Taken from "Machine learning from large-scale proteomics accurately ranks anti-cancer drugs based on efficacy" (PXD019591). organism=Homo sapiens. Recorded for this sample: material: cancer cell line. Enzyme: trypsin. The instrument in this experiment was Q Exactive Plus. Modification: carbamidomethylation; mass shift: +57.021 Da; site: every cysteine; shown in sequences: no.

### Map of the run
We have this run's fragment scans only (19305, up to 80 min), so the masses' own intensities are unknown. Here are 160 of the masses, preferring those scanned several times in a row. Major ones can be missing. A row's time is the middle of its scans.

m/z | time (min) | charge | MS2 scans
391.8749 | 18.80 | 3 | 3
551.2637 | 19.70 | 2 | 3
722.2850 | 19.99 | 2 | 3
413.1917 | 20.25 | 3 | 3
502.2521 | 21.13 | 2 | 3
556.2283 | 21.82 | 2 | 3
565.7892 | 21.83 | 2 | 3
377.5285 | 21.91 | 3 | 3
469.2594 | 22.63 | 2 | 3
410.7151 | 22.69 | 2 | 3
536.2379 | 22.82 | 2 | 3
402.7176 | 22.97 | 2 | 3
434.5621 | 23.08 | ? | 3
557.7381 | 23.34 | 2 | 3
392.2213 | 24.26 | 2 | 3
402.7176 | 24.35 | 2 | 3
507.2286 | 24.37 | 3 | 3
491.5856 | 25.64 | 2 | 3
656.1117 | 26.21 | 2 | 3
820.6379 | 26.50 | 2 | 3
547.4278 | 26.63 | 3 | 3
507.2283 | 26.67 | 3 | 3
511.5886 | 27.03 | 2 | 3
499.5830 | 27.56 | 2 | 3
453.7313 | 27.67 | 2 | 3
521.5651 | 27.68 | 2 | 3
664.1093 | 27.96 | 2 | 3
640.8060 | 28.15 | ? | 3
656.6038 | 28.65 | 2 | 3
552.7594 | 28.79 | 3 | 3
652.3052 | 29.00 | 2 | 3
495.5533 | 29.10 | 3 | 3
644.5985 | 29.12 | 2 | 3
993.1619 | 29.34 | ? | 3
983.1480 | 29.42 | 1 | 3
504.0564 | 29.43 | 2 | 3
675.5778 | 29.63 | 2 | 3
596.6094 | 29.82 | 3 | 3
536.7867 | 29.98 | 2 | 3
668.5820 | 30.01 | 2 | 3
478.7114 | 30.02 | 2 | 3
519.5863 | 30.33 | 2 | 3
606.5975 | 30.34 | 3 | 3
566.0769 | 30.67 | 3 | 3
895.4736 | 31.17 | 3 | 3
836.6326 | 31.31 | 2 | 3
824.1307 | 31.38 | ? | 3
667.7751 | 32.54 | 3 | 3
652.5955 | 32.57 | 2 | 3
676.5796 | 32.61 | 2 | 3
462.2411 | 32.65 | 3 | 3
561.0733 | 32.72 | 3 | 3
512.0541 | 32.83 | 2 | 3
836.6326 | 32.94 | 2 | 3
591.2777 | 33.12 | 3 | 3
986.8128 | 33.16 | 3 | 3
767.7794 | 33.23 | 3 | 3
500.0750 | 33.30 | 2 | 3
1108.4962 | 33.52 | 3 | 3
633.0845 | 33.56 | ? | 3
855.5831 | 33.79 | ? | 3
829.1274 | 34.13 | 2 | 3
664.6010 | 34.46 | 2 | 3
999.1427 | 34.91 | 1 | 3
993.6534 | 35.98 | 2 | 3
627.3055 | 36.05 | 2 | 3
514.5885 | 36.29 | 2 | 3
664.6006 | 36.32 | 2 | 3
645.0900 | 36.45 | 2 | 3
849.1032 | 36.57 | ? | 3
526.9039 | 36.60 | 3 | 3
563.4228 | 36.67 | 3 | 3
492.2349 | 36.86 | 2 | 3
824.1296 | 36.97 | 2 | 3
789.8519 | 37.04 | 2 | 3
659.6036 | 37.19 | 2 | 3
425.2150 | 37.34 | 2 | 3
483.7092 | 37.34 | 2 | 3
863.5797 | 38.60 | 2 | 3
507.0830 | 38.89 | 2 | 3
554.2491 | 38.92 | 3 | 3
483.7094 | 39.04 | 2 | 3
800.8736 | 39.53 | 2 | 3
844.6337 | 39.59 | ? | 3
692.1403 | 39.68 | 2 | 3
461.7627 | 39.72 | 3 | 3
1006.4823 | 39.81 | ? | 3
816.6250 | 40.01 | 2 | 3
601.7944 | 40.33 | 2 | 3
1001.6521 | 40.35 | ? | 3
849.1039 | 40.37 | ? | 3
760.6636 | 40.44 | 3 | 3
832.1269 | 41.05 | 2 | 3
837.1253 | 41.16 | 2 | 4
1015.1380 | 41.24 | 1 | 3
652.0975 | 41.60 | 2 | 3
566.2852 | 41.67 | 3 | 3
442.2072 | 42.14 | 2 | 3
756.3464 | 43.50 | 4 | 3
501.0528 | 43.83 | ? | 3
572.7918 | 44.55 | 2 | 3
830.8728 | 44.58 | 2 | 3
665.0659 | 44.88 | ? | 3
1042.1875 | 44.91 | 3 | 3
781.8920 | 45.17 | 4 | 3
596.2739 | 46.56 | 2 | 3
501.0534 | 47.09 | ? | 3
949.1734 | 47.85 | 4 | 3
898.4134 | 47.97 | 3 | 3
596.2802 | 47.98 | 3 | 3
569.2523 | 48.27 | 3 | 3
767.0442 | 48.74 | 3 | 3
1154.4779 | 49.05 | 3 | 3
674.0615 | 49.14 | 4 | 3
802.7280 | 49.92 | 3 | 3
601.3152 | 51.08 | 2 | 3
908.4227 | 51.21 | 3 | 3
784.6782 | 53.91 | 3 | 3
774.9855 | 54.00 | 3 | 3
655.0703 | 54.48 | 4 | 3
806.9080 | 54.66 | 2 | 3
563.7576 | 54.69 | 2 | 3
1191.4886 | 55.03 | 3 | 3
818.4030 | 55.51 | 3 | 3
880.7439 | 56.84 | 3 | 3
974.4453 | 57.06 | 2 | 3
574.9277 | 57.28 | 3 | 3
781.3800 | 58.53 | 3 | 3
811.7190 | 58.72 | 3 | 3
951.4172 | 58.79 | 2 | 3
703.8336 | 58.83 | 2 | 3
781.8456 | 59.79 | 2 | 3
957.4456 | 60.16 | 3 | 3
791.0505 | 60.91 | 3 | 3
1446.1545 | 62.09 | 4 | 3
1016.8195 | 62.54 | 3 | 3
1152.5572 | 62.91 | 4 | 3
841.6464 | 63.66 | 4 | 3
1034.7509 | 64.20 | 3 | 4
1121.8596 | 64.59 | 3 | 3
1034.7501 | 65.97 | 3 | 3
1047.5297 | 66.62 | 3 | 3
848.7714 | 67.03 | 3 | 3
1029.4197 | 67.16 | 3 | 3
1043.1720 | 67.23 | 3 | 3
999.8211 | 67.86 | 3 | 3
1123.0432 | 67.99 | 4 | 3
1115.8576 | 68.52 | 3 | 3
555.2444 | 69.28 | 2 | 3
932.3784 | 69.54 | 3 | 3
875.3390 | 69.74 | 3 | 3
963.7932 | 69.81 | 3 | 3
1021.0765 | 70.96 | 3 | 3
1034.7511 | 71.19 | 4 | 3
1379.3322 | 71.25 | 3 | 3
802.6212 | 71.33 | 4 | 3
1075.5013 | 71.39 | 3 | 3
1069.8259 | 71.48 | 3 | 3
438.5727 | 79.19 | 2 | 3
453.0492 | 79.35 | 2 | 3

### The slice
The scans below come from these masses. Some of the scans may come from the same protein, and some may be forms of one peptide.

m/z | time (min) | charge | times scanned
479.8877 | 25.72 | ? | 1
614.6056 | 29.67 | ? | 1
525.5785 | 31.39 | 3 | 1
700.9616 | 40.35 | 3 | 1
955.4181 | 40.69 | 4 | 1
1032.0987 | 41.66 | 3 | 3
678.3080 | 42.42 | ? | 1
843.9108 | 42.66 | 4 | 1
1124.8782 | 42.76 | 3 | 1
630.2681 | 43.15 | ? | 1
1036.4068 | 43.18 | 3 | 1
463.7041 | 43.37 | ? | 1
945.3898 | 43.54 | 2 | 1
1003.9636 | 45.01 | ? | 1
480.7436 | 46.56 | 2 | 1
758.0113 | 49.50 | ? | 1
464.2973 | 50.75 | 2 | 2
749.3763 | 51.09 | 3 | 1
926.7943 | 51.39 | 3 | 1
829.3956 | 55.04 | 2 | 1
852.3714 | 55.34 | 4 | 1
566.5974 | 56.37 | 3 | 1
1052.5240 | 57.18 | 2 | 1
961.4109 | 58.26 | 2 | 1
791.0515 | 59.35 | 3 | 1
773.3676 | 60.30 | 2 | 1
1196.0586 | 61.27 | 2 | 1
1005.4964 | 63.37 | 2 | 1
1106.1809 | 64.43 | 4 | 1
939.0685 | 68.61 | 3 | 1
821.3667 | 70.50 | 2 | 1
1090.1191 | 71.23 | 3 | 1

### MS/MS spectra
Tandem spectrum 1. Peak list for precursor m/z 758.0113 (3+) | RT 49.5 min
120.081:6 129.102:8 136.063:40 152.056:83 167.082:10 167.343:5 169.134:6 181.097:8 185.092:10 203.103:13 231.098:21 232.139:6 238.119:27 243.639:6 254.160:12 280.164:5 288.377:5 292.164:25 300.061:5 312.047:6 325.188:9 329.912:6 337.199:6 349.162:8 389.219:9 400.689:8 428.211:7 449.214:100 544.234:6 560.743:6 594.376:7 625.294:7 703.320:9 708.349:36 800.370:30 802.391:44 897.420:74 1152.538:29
Assignments:
imm F 120.081
b4-H3PO4 349.162
y7^2+ 400.689
y8^2+ 449.214
b11^2+ 560.743
y6 703.320
y7 800.370
y8 897.420
y11 1152.538
Suggested sequence: AHAS[Phospho]PFSGALTPSAPPGPEMNR (confidence 40%); AHASPFSGALT[Phospho]PSAPPGPEMNR (confidence 15%)
Protein: Protein transport protein Sec16A (SEC16A, O15027), if the peptide is right

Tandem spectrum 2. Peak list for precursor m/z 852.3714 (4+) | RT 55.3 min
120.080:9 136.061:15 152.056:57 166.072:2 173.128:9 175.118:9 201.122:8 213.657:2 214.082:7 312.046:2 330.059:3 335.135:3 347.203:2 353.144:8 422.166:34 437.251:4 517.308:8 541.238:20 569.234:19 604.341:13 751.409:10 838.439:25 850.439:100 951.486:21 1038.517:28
Assignments:
imm F 120.080
a2 173.128
y1 175.118
b2 201.122
y3 347.203
y5 517.308
y6 604.341
y7 751.409
y8 838.439
Suggested sequence: SLTDPS[Phospho]QESHTEAISDAETSSSDISFSGIATR (confidence 10%); SLTDPSQESHTEAISDAETSSS[Phospho]DISFSGIATR (confidence 5%); SLTDPSQES[Phospho]HTEAISDAETSSSDISFSGIATR (confidence 5%); SLTDPSQESHTEAIS[Phospho]DAETSSSDISFSGIATR (confidence 5%)
Protein: Deoxynucleotidyltransferase terminal-interacting protein 2 (DNTTIP2, Q5QJE6), if the peptide is right

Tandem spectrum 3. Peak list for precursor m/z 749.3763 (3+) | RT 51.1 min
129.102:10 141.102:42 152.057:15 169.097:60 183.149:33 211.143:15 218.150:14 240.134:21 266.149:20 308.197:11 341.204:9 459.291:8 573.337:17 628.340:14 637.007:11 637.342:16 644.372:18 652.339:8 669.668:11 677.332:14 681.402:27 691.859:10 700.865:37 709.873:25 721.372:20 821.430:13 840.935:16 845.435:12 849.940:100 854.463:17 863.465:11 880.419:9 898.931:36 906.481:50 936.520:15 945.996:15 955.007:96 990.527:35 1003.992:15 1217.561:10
Assignments:
y1-H2O 129.102
a2 141.102
b2 169.097
int PL-CO 183.149
int PL 211.143
y2 218.150
b3 240.134
int PAP 266.149
y4 459.291
y12-H3PO4^2+ 628.340
y6 644.372
y19^3+ 669.668
y12^2+ 677.332
y14-H3PO4^2+ 721.372
y16-H3PO4^2+ 821.430
b18-H3PO4^2+ 845.435
y17-H3PO4^2+ 849.940
y17^2+ 898.931
y18-H3PO4^2+ 906.481
y19-H3PO4^2+ 955.007
y20-H3PO4^2+ 990.527
y19^2+ 1003.992
Suggested sequence: APAPLGTVADSLRAS[Phospho]DGQLQAK (confidence 50%); APAPLGTVADS[Phospho]LRASDGQLQAK (confidence 35%)
Protein: SH2 domain-containing protein 3A (SH2D3A, Q9BRG2)

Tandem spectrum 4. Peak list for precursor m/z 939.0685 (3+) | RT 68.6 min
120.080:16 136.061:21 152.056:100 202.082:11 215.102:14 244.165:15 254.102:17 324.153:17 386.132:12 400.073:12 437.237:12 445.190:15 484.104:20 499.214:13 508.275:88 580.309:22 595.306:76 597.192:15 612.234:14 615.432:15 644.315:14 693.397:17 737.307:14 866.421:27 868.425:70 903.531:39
Assignments:
imm F 120.080
b2 202.082
int DV 215.102
b4-H3PO4 386.132
int SELD 445.190
b4 484.104
b5-H3PO4 499.214
y4 508.275
y5 595.306
b5 597.192
y7 868.425
Suggested sequence: SNS[Phospho]DITISELDVDSFDECISPTYK (confidence 75%); S[Phospho]NSDITISELDVDSFDECISPTYK (confidence 5%); SNSDITISELDVDS[Phospho]FDECISPTYK (confidence 5%)
Protein: Signal-induced proliferation-associated 1-like protein 1 (SIPA1L1, O43166)

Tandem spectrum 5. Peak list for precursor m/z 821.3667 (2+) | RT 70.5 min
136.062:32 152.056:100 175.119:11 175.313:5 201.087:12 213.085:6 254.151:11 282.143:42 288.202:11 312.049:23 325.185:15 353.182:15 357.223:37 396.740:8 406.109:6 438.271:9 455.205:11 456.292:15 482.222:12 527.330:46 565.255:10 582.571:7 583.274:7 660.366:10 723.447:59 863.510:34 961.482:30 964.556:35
Assignments:
y1 175.119
int AE 201.087
a3 254.151
b3 282.143
y2 288.202
a4 325.185
b4 353.182
y3-H3PO4 357.223
y3 455.205
y4-H3PO4 456.292
b5 482.222
y5-H3PO4 527.330
b6-H2O 565.255
b6 583.274
y7-H3PO4 723.447
y9-H3PO4 961.482
Suggested sequence: [Gln->pyro-Glu]-QGLAETAS[Phospho]PVAVS[Phospho]LR (confidence 99%)
Protein: Pericentriolar material 1 protein (PCM1, Q15154)

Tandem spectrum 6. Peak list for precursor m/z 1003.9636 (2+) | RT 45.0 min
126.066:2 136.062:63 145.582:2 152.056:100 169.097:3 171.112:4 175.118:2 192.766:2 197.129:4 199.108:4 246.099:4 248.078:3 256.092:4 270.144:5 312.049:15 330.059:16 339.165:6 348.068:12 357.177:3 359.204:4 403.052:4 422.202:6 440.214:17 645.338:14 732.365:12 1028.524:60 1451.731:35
Assignments:
int PA 169.097
a2 171.112
y1 175.118
int PV 197.129
b2 199.108
b3 270.144
b4-H2O 339.165
b4 357.177
b5-H2O 440.214
y5 645.338
y6 732.365
y9 1028.524
y14-H3PO4 1451.731
Suggested sequence: TPASTPVSGT[Phospho]PQASPMIER (confidence 45%); TPASTPVS[Phospho]GTPQASPMIER (confidence 40%)
Protein: BAR/IMD domain-containing adapter protein 2-like 1 (BAIAP2L1, Q9UHR4)

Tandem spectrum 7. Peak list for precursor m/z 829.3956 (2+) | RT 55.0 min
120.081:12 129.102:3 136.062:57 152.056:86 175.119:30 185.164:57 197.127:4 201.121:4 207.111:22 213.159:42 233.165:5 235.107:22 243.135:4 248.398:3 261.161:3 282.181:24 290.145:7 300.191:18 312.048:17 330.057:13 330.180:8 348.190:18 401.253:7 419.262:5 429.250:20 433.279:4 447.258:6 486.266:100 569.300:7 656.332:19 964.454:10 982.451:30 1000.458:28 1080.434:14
Assignments:
imm F 120.081
y1 175.119
a2 185.164
int PV 197.127
int IS 201.121
int SF-CO 207.111
b2 213.159
int FI-CO 233.165
int SF 235.107
int IE 243.135
int FI 261.161
b3-H2O 282.181
y2 290.145
b3 300.191
int ISF-H2O 330.180
int ISF 348.190
a4 419.262
b4-H2O 429.250
b4 447.258
y4 486.266
y5-H3PO4 569.300
y6-H3PO4 656.332
y9-H3PO4 1000.458
y9-H2O 1080.434
Suggested sequence: VISFIENTST[Phospho]PVDR (confidence 90%); VISFIENTS[Phospho]TPVDR (confidence 5%)
Protein: TBC1 domain family member 23 (TBC1D23, Q9NUY8)

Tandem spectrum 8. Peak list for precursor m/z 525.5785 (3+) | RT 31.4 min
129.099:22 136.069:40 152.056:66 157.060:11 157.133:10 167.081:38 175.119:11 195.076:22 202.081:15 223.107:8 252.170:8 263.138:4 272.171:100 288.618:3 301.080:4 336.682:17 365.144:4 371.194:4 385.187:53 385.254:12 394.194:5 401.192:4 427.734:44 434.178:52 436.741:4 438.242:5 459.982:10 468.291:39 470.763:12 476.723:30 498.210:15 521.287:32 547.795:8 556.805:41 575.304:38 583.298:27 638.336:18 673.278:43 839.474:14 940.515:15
Assignments:
y1 175.119
b2 202.081
y2 272.171
b3 365.144
y3 385.254
y4-H3PO4 468.291
y8-H3PO4^2+ 470.763
y9-H3PO4^2+ 521.287
y10-H3PO4^2+ 556.805
y11-H3PO4^2+ 638.336
y7-H3PO4 839.474
y8-H3PO4 940.515
Suggested sequence: NSYATTENKT[Phospho]LPR (confidence 98%)
Protein: BAR/IMD domain-containing adapter protein 2 (BAIAP2, Q9UQB8)

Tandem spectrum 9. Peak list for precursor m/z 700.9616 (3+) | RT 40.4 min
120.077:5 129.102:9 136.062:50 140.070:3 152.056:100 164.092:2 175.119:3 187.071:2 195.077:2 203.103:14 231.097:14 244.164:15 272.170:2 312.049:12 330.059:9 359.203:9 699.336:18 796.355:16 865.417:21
Assignments: -
Suggested sequence: none found

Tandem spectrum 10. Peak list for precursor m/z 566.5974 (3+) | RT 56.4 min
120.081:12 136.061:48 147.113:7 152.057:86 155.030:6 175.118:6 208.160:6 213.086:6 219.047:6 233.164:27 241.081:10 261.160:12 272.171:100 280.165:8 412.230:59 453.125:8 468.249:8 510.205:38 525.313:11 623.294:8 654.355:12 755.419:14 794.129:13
Assignments:
imm F 120.081
y1 175.118
a2 233.164
b2 261.160
y2 272.171
y4-H3PO4 412.230
y4 510.205
y5-H3PO4 525.313
y5 623.294
y6-H3PO4 654.355
Suggested sequence: IFLGADAEEEIGT[Phospho]PR (confidence 90%)
Protein: Retinoblastoma-like protein 1 (RBL1, P28749)

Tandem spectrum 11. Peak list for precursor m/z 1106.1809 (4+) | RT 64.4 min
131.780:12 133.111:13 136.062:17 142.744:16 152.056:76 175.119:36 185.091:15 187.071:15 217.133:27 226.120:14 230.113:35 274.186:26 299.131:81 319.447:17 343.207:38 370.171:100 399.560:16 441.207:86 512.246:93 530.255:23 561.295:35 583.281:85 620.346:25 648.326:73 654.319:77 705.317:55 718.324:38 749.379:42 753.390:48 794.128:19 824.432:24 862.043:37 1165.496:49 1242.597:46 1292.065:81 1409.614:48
Assignments:
y1 175.119
b2 230.113
y2 274.186
b3-H3PO4 299.131
y5 561.295
y6 648.326
y13^2+ 705.317
y7 749.379
y11 1165.496
y13 1409.614
Suggested sequence: TQS[Phospho]YPTDWSDDESNNPFSSTDANGDSNPFDDDATSGTEVR (confidence 20%); TQSYPTDWS[Phospho]DDESNNPFSSTDANGDSNPFDDDATSGTEVR (confidence 10%); TQSYPT[Phospho]DWSDDESNNPFSSTDANGDSNPFDDDATSGTEVR (confidence 5%); TQSYPTDWSDDES[Phospho]NNPFSSTDANGDSNPFDDDATSGTEVR (confidence 5%)
Protein: Protein kinase C and casein kinase substrate in neurons protein 2 (PACSIN2, Q9UNF0), if the peptide is right

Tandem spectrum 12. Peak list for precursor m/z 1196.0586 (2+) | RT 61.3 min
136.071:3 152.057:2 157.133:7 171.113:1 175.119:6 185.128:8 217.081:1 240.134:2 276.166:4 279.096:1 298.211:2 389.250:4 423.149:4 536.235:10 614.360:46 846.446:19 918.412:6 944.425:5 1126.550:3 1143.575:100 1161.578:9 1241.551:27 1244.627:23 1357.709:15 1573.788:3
Assignments:
a2 157.133
int LG 171.113
y1 175.119
b2 185.128
int SE 217.081
y2 276.166
int YD 279.096
b3 298.211
y3 389.250
int GSYD 423.149
y5 614.360
y7-H3PO4 846.446
b9-H2O 918.412
y7 944.425
y10-H3PO4 1143.575
y10 1241.551
y11-H3PO4 1244.627
y12-H3PO4 1357.709
y14-H3PO4 1573.788
Suggested sequence: AILGSYDSELTPAEYS[Phospho]PQLTR (confidence 99%)
Protein: Mitotic spindle assembly checkpoint protein MAD1 (MAD1L1, Q9Y6D9)

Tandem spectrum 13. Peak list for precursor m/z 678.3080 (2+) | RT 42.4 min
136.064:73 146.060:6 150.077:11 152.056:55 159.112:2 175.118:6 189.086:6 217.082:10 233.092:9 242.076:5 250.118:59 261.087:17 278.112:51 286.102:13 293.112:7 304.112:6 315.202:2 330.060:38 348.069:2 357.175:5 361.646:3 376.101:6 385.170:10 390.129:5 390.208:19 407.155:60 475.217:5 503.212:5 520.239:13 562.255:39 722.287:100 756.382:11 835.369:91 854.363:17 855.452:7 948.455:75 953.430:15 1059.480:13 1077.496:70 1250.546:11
Assignments:
a2 189.086
b2 217.082
b3-H2O 286.102
b3 304.112
y3 315.202
b4-H2O 385.170
y8-H3PO4 756.382
y8 854.363
y9-H3PO4 855.452
y9 953.430
Suggested sequence: SESVVS[Phospho]GLDSPAK (confidence 50%); SESVVSGLDS[Phospho]PAK (confidence 40%)
Protein: Citron Rho-interacting kinase (CIT, O14578)
Probable second peptide in the scan: NYELLCGDNTR/2 at m/z 677.81, with y1 175.118, b2 278.112, y3 390.208, b3 407.155, b4 520.239, y5 562.255, y6 722.287, y7 835.369, y8 948.455, y9 1077.496

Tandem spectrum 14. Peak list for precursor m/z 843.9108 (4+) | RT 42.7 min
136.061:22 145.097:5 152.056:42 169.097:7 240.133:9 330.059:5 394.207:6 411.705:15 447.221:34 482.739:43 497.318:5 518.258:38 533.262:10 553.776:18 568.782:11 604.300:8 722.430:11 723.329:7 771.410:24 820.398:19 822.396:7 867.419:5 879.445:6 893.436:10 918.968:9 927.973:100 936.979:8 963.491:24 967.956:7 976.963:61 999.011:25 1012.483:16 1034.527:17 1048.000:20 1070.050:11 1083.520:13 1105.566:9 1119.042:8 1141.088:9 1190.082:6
Assignments:
a2 145.097
int AP 169.097
int APA 240.133
b5-H2O 394.207
y4 497.318
y6 722.430
y14-H3PO4^2+ 771.410
y14^2+ 820.398
y16-H3PO4^2+ 879.445
y17-H3PO4^2+ 927.973
y18-H3PO4^2+ 963.491
y17-H2O^2+ 967.956
y17^2+ 976.963
y19-H3PO4^2+ 999.011
y18^2+ 1012.483
y20-H3PO4^2+ 1034.527
y19^2+ 1048.000
y21-H3PO4^2+ 1070.050
y20^2+ 1083.520
y22-H3PO4^2+ 1105.566
y21^2+ 1119.042
y23-H3PO4^2+ 1141.088
y23^2+ 1190.082
Suggested sequence: TAPAAPAEDAVAAAAAAPSEPSEPSRPS[Phospho]PQPKPR (confidence 50%); TAPAAPAEDAVAAAAAAPSEPS[Phospho]EPSRPSPQPKPR (confidence 30%); TAPAAPAEDAVAAAAAAPSEPSEPS[Phospho]RPSPQPKPR (confidence 10%)
Protein: Pleckstrin homology-like domain family A member 2 (PHLDA2, Q53GA4)

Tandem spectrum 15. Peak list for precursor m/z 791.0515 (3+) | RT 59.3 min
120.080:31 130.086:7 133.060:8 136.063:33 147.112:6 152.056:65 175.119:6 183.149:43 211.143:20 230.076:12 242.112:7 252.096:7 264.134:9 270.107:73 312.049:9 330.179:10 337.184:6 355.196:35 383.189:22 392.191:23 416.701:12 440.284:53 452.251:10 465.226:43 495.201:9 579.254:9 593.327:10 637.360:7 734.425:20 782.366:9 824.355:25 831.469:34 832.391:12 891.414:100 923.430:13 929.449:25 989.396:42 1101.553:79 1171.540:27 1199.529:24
Assignments:
imm F 120.080
y1-NH3 130.086
y1 147.112
b3-H2O 330.179
int PDAV 383.189
y8^2+ 416.701
y4 440.284
y9^2+ 465.226
y7-H3PO4 637.360
y8-H3PO4 734.425
y9-H3PO4 831.469
y8 832.391
y9 929.449
b11 1171.540
Suggested sequence: ISFPPSCPDAVVATPPGAS[Phospho]PPVK (confidence 90%)
Protein: Actin filament-associated protein 1-like 2 (AFAP1L2, Q8N4X5)

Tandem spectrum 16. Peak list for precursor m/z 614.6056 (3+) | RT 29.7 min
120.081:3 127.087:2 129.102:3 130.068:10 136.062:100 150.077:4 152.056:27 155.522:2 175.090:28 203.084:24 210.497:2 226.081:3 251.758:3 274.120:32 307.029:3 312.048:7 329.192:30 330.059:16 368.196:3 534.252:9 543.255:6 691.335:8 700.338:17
Assignments:
a2 175.090
b2 203.084
b3 274.120
y3 329.192
y11-H3PO4^2+ 543.255
y15-H3PO4^2+ 700.338
Suggested sequence: MAAAGGTVS[Phospho]GPSSACKPGR (confidence 35%); MAAAGGTVSGPSS[Phospho]ACKPGR (confidence 25%); MAAAGGTVSGPS[Phospho]SACKPGR (confidence 25%)
Protein: E3 ubiquitin-protein ligase HECTD1 (HECTD1, Q9ULT8)

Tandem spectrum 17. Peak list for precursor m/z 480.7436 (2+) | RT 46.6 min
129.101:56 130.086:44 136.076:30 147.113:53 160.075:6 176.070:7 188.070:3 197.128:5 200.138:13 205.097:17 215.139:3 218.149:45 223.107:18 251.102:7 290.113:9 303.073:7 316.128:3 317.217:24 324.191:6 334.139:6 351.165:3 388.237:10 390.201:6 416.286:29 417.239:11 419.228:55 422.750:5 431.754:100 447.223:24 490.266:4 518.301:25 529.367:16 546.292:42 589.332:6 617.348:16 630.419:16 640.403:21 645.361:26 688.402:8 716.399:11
Assignments:
y1-H2O 129.101
y1-NH3 130.086
imm Y 136.076
y1 147.113
int TL-H2O 197.128
y2-H2O 200.138
int TL 215.139
y2 218.149
a2 303.073
y3 317.217
b3-H3PO4 334.139
y7-H2O^2+ 388.237
y4 416.286
p-H3PO4^2+ 431.754
b4-H3PO4 447.223
y5 529.367
b5-H3PO4 546.292
y6 630.419
b6-H3PO4 645.361
b7-H3PO4 716.399
Suggested sequence: S[Phospho]YTLVVAK (confidence 90%); SYT[Phospho]LVVAK (confidence 10%)
Protein: Band 4.1-like protein 2 (EPB41L2, O43491)

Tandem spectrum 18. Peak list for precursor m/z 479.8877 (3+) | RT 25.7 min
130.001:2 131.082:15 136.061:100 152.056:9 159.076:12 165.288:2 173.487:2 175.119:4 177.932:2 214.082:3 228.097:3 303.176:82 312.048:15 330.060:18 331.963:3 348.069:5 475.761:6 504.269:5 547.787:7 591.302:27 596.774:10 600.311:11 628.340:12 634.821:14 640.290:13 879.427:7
Assignments:
a2 131.082
b2 159.076
y1 175.119
b3-H2O 228.097
y2 303.176
y8-H3PO4^2+ 475.761
y9-H3PO4^2+ 504.269
y10-H3PO4^2+ 547.787
y11-H3PO4^2+ 591.302
y10^2+ 596.774
y5 628.340
y12-H3PO4^2+ 634.821
y11^2+ 640.290
Suggested sequence: ASSSGPRS[Phospho]PLDQR (confidence 99%)
Protein: Chromodomain-helicase-DNA-binding protein 1 (CHD1, O14646)

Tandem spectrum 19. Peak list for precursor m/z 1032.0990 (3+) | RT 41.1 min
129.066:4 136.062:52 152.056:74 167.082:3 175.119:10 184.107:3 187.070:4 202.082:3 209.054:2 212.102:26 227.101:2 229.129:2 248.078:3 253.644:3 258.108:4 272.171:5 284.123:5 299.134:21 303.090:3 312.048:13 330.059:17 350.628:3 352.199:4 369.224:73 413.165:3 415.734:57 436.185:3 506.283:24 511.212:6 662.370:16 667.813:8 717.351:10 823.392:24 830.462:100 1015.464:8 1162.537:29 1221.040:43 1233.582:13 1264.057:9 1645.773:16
Assignments:
b2 129.066
y1 175.119
int PN-CO 184.107
int GE 187.070
int NS 202.082
int PN 212.102
int EP 227.101
y4^2+ 253.644
b3 258.108
y2 272.171
int GEP 284.123
int PNS 299.134
y3-NH3 352.199
y3 369.224
int PDAE 413.165
y8^2+ 415.734
y4 506.283
int PNSPD 511.212
y6 662.370
y13^2+ 667.813
y14^2+ 717.351
y16^2+ 823.392
y8 830.462
y11 1162.537
y24-H3PO4^2+ 1221.040
y12 1233.582
y16 1645.773
Suggested sequence: AGEPNSPDAEEANS[Phospho]PDVTAGCDPAGVHPPR (confidence 85%); AGEPNS[Phospho]PDAEEANSPDVTAGCDPAGVHPPR (confidence 5%)
Protein: RNA cytosine C(5)-methyltransferase NSUN2 (NSUN2, Q08J23)

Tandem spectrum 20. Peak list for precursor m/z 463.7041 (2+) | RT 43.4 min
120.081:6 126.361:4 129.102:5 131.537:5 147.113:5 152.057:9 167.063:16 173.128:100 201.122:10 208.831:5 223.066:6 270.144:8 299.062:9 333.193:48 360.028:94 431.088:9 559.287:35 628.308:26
Assignments:
y1-H2O 129.102
y1 147.113
a2 173.128
b2 201.122
b3-H3PO4 270.144
y2 333.193
y4 559.287
y5-H3PO4 628.308
Suggested sequence: SIS[Phospho]PEWK (confidence 98%)
Protein: Unconventional myosin-Ic (MYO1C, O00159)

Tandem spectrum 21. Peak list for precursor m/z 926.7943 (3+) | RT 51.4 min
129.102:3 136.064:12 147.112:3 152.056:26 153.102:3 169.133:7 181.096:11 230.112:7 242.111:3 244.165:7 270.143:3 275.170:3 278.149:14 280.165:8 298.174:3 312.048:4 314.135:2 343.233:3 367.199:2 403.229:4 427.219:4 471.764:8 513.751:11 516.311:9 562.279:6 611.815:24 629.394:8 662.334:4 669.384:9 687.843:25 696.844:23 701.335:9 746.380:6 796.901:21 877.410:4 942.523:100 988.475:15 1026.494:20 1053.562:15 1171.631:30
Assignments:
y1-H2O 129.102
y1 147.112
b2-H3PO4 181.096
int TQ 230.112
int PTA 270.143
y2 275.170
b3-H3PO4 278.149
int PVT-H2O 280.165
int PVT 298.174
int PSE 314.135
y3 403.229
int EPVT 427.219
y8^2+ 471.764
b10-H3PO4^2+ 513.751
y4 516.311
b11-H3PO4^2+ 562.279
b12-H3PO4^2+ 611.815
y5 629.394
b13-H3PO4^2+ 662.334
b7-H3PO4 701.335
y8 942.523
b10-H3PO4 1026.494
y9-NH3 1053.562
y10 1171.631
Suggested sequence: T[Phospho]PPTANHPVEPVTSVTQPSELLQQK (confidence 98%)
Protein: Protein transport protein Sec24B (SEC24B, O95487)

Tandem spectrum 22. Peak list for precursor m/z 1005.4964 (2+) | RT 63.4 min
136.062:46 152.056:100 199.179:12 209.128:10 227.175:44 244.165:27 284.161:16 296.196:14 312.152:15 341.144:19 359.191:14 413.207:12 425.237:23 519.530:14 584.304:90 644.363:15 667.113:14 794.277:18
Assignments:
a2 199.179
b2 227.175
y2 244.165
int PQD 341.144
y3 359.191
b4-H2O 425.237
y5 584.304
Suggested sequence: ILESITVSSLMAT[Phospho]PQDPK (confidence 35%); ILESITVSS[Phospho]LMATPQDPK (confidence 10%); ILESITVS[Phospho]SLMATPQDPK (confidence 10%); ILESIT[Phospho]VSSLMATPQDPK (confidence 5%)
Protein: Inner centromere protein (INCENP, Q9NQS7), if the peptide is right

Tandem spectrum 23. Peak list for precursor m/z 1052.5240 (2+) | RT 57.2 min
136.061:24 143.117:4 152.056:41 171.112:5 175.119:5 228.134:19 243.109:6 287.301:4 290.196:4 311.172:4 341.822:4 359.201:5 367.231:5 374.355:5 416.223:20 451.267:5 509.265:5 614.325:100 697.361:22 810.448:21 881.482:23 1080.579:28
Assignments:
a2 143.117
b2 171.112
y1 175.119
b3 228.134
int GAN 243.109
y3 359.201
y4 416.223
b6-H2O 451.267
y6 614.325
y7-H3PO4 697.361
y8-H3PO4 810.448
y9-H3PO4 881.482
y11-H3PO4 1080.579
Suggested sequence: GLGLGANLTEAQALT[Phospho]PTGPSR (confidence 99%)
Protein: G-patch domain and KOW motifs-containing protein (GPKOW, Q92917)

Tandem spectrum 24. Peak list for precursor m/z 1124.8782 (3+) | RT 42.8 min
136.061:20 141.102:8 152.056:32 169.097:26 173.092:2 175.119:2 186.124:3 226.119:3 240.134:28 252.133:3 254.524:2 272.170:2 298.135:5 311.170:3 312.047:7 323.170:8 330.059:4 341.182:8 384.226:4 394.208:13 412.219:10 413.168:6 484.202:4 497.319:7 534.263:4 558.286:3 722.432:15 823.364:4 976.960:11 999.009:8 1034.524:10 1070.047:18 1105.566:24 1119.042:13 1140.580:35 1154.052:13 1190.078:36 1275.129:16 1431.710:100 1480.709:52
Assignments:
b2 173.092
y1 175.119
int APA 240.134
b3-H2O 252.133
y2 272.170
int APAA 311.170
b4-H2O 323.170
b4 341.182
a5 384.226
b5-H2O 394.208
b5 412.219
int PAED 413.168
int PAEDA 484.202
y4 497.319
y6 722.432
y17^2+ 976.960
y19-H3PO4^2+ 999.009
y20-H3PO4^2+ 1034.524
y21-H3PO4^2+ 1070.047
y22-H3PO4^2+ 1105.566
y21^2+ 1119.042
y23^2+ 1190.078
y25^2+ 1275.129
Suggested sequence: TAPAAPAEDAVAAAAAAPSEPSEPSRPS[Phospho]PQPKPR (confidence 70%); TAPAAPAEDAVAAAAAAPSEPSEPS[Phospho]RPSPQPKPR (confidence 5%); TAPAAPAEDAVAAAAAAPS[Phospho]EPSEPSRPSPQPKPR (confidence 5%)
Protein: Pleckstrin homology-like domain family A member 2 (PHLDA2, Q53GA4)

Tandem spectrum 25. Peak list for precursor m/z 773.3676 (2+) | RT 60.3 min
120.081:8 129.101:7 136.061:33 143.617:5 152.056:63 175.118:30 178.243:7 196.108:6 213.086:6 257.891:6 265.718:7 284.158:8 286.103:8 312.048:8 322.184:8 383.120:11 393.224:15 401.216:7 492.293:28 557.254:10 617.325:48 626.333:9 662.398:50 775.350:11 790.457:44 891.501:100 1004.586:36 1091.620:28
Assignments:
imm F 120.081
y1 175.118
y2 322.184
y3 393.224
y4 492.293
b6-H3PO4 557.254
y6 662.398
y7 790.457
y8 891.501
y9 1004.586
y10 1091.620
Suggested sequence: AS[Phospho]DTSLTQGIVAFR (confidence 80%); ASDT[Phospho]SLTQGIVAFR (confidence 20%)
Protein: Serine/threonine-protein kinase SIK2 (SIK2, Q9H0K1)

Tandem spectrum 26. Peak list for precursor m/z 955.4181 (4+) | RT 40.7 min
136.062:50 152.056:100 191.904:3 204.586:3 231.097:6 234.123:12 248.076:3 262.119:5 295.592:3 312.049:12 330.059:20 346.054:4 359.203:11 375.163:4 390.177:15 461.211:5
Assignments:
a2 234.123
b2 262.119
y3 359.203
b3 390.177
b4 461.211
Suggested sequence: NFQAATESVPNSGNIHNGSLEQTEEPETSSHS[Phospho]PSR (confidence 25%); NFQAATESVPNSGNIHNGSLEQTEEPETSS[Phospho]HSPSR (confidence 5%); NFQAATESVPNSGNIHNGSLEQTEEPETS[Phospho]SHSPSR (confidence 5%)
Protein: Protein FAM193A (FAM193A, P78312), if the peptide is right

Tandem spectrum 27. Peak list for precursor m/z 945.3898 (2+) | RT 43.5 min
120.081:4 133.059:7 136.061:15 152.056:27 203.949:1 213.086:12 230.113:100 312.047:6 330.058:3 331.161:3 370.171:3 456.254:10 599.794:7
Assignments:
imm F 120.081
y1 133.059
y2-NH3 213.086
y2 230.113
y3 331.161
y4-H2O 370.171
b4 456.254
Suggested sequence: EGLRPGDTTS[Phospho]TFCGTPN (confidence 30%); EGLRPGDTTST[Phospho]FCGTPN (confidence 20%); EGLRPGDT[Phospho]TSTFCGTPN (confidence 15%); EGLRPGDTT[Phospho]STFCGTPN (confidence 15%)
Protein: Protein kinase C iota type (PRKCI, P41743), if the peptide is right

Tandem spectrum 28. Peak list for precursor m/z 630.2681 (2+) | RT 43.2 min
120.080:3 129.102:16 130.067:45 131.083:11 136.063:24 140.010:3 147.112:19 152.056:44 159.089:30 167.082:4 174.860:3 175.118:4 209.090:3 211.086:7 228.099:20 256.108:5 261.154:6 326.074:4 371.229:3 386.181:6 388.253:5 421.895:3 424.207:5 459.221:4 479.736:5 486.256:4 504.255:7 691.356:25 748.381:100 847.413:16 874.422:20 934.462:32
Assignments:
y1-H2O 129.102
a1 140.010
y1 147.112
imm W 159.089
b3-H3PO4 228.099
b3 326.074
y3-NH3 371.229
y3 388.253
y8-NH3^2+ 459.221
y4-NH3 486.256
y6 691.356
y7 748.381
y8 934.462
Suggested sequence: S[Phospho]ASWGSTDQLK (confidence 70%); SAS[Phospho]WGSTDQLK (confidence 25%)
Protein: Protein FAM117B (FAM117B, Q6P1L5)

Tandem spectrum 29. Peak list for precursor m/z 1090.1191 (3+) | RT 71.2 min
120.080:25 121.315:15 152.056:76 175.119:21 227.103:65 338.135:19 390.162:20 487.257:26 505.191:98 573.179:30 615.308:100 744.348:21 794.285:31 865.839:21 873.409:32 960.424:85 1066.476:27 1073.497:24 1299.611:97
Assignments:
imm F 120.080
y1 175.119
int EP 227.103
int PEY 390.162
int PEYD 505.191
y5 615.308
y6 744.348
y7 873.409
y8 960.424
y19-H3PO4^2+ 1066.476
y9 1073.497
y11 1299.611
Suggested sequence: YEEPEYDIPAFGFDS[Phospho]EPELSEEPVEDR (confidence 80%); YEEPEY[Phospho]DIPAFGFDSEPELSEEPVEDR (confidence 10%)
Protein: SH3 and PX domain-containing protein 2A (SH3PXD2A, Q5TCZ1)

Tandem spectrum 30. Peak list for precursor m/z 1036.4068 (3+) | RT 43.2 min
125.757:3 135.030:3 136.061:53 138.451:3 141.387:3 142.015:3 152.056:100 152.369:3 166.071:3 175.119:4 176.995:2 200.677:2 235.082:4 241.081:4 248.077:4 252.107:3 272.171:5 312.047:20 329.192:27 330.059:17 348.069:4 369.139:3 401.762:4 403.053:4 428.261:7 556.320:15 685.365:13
Assignments:
y1 175.119
b2-NH3 235.082
b2 252.107
y2 272.171
y3 329.192
y4 428.261
y5 556.320
y6 685.365
Suggested sequence: NHS[Phospho]VNEEEQEEQGEGSEDEWEQVGPR (confidence 45%); NHSVNEEEQEEQGEGS[Phospho]EDEWEQVGPR (confidence 40%)
Protein: Ubiquitin carboxyl-terminal hydrolase 10 (USP10, Q14694)

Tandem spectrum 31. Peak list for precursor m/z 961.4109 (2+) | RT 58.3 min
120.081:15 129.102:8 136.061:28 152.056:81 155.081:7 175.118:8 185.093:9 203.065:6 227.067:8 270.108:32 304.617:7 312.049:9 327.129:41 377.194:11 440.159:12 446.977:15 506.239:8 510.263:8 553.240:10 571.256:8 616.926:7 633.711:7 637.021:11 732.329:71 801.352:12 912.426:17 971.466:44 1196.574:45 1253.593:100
Assignments:
b2 155.081
y1 175.118
int PGD 270.108
b4 327.129
y3 377.194
y4 506.239
b6-H2O 553.240
b6 571.256
y6 732.329
y7-H3PO4 801.352
p-H3PO4^2+ 912.426
y9-H3PO4 971.466
y11-H3PO4 1196.574
y12-H3PO4 1253.593
Suggested sequence: GPGDLMGPQGLS[Phospho]PEEMAR (confidence 99%)
Protein: B-cell CLL/lymphoma 9-like protein (BCL9L, Q86UU0)

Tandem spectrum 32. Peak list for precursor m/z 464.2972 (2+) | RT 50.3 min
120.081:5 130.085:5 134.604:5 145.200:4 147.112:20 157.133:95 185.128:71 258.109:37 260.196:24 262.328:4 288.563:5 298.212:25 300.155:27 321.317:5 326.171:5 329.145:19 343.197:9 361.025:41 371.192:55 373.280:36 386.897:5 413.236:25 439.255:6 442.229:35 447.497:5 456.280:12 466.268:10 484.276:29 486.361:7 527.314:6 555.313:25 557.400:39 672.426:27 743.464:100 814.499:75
Assignments:
y1-NH3 130.085
y1 147.112
b2 258.109
y2 260.196
int ALI 298.212
b3 329.145
y3 373.280
b4 442.229
y4 486.361
a5 527.314
b5 555.313
Suggested sequence: QEALILIK (confidence 99%)
Protein: Protein Shroom4 (SHROOM4, Q9ULL8)

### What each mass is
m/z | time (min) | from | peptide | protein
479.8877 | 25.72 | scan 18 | ASSSGPRS[Phospho]PLDQR | CHD1
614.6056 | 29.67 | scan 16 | MAAAGGTVS[Phospho]GPSSACKPGR (site uncertain) | HECTD1
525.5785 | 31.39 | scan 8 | NSYATTENKT[Phospho]LPR | BAIAP2
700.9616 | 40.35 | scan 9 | unassigned | -
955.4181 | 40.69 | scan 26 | NFQAATESVPNSGNIHNGSLEQTEEPETSSHS[Phospho]PSR (only a guess) | FAM193A, if the peptide is right
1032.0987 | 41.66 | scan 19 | AGEPNSPDAEEANS[Phospho]PDVTAGCDPAGVHPPR (site uncertain) | NSUN2
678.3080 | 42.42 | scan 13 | SESVVS[Phospho]GLDSPAK (site uncertain) | CIT
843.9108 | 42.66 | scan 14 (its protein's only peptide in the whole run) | TAPAAPAEDAVAAAAAAPSEPSEPSRPS[Phospho]PQPKPR (site uncertain) | PHLDA2 (rests on one peptide)
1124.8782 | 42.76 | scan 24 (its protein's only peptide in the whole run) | TAPAAPAEDAVAAAAAAPSEPSEPSRPS[Phospho]PQPKPR (site uncertain) | PHLDA2 (rests on one peptide)
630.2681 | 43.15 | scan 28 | S[Phospho]ASWGSTDQLK (site uncertain) | FAM117B
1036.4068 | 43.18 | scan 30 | NHS[Phospho]VNEEEQEEQGEGSEDEWEQVGPR (site uncertain) | USP10
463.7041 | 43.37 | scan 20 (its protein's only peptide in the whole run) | SIS[Phospho]PEWK | MYO1C (rests on one peptide)
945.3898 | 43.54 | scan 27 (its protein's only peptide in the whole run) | EGLRPGDTTS[Phospho]TFCGTPN (only a guess) | PRKCI, if the peptide is right (rests on one peptide)
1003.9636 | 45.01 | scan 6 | TPASTPVSGT[Phospho]PQASPMIER (site uncertain) | BAIAP2L1
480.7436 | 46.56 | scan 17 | S[Phospho]YTLVVAK (site uncertain) | EPB41L2
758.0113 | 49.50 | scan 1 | AHAS[Phospho]PFSGALTPSAPPGPEMNR (only a guess) | SEC16A, if the peptide is right
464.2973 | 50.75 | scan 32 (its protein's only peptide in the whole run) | QEALILIK | SHROOM4 (rests on one peptide)
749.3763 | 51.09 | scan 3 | APAPLGTVADSLRAS[Phospho]DGQLQAK (site uncertain) | SH2D3A
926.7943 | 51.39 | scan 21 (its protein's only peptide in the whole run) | T[Phospho]PPTANHPVEPVTSVTQPSELLQQK | SEC24B (rests on one peptide)
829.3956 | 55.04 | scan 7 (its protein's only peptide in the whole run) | VISFIENTST[Phospho]PVDR (site uncertain) | TBC1D23 (rests on one peptide)
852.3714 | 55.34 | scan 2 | SLTDPS[Phospho]QESHTEAISDAETSSSDISFSGIATR (only a guess) | DNTTIP2, if the peptide is right
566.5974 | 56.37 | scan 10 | IFLGADAEEEIGT[Phospho]PR | RBL1
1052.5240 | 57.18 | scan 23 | GLGLGANLTEAQALT[Phospho]PTGPSR | GPKOW
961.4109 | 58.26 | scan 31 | GPGDLMGPQGLS[Phospho]PEEMAR | BCL9L
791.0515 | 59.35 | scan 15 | ISFPPSCPDAVVATPPGAS[Phospho]PPVK | AFAP1L2
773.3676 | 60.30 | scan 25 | AS[Phospho]DTSLTQGIVAFR (site uncertain) | SIK2
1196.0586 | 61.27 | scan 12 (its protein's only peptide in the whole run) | AILGSYDSELTPAEYS[Phospho]PQLTR | MAD1L1 (rests on one peptide)
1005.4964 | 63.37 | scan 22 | ILESITVSSLMAT[Phospho]PQDPK (only a guess) | INCENP, if the peptide is right
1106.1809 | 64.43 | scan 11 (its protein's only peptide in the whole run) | TQS[Phospho]YPTDWSDDESNNPFSSTDANGDSNPFDDDATSGTEVR (only a guess) | PACSIN2, if the peptide is right (rests on one peptide)
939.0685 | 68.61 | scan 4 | SNS[Phospho]DITISELDVDSFDECISPTYK (site uncertain) | SIPA1L1
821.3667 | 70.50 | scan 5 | [Gln->pyro-Glu]-QGLAETAS[Phospho]PVAVS[Phospho]LR | PCM1
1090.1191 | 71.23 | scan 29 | YEEPEYDIPAFGFDS[Phospho]EPELSEEPVEDR (site uncertain) | SH3PXD2A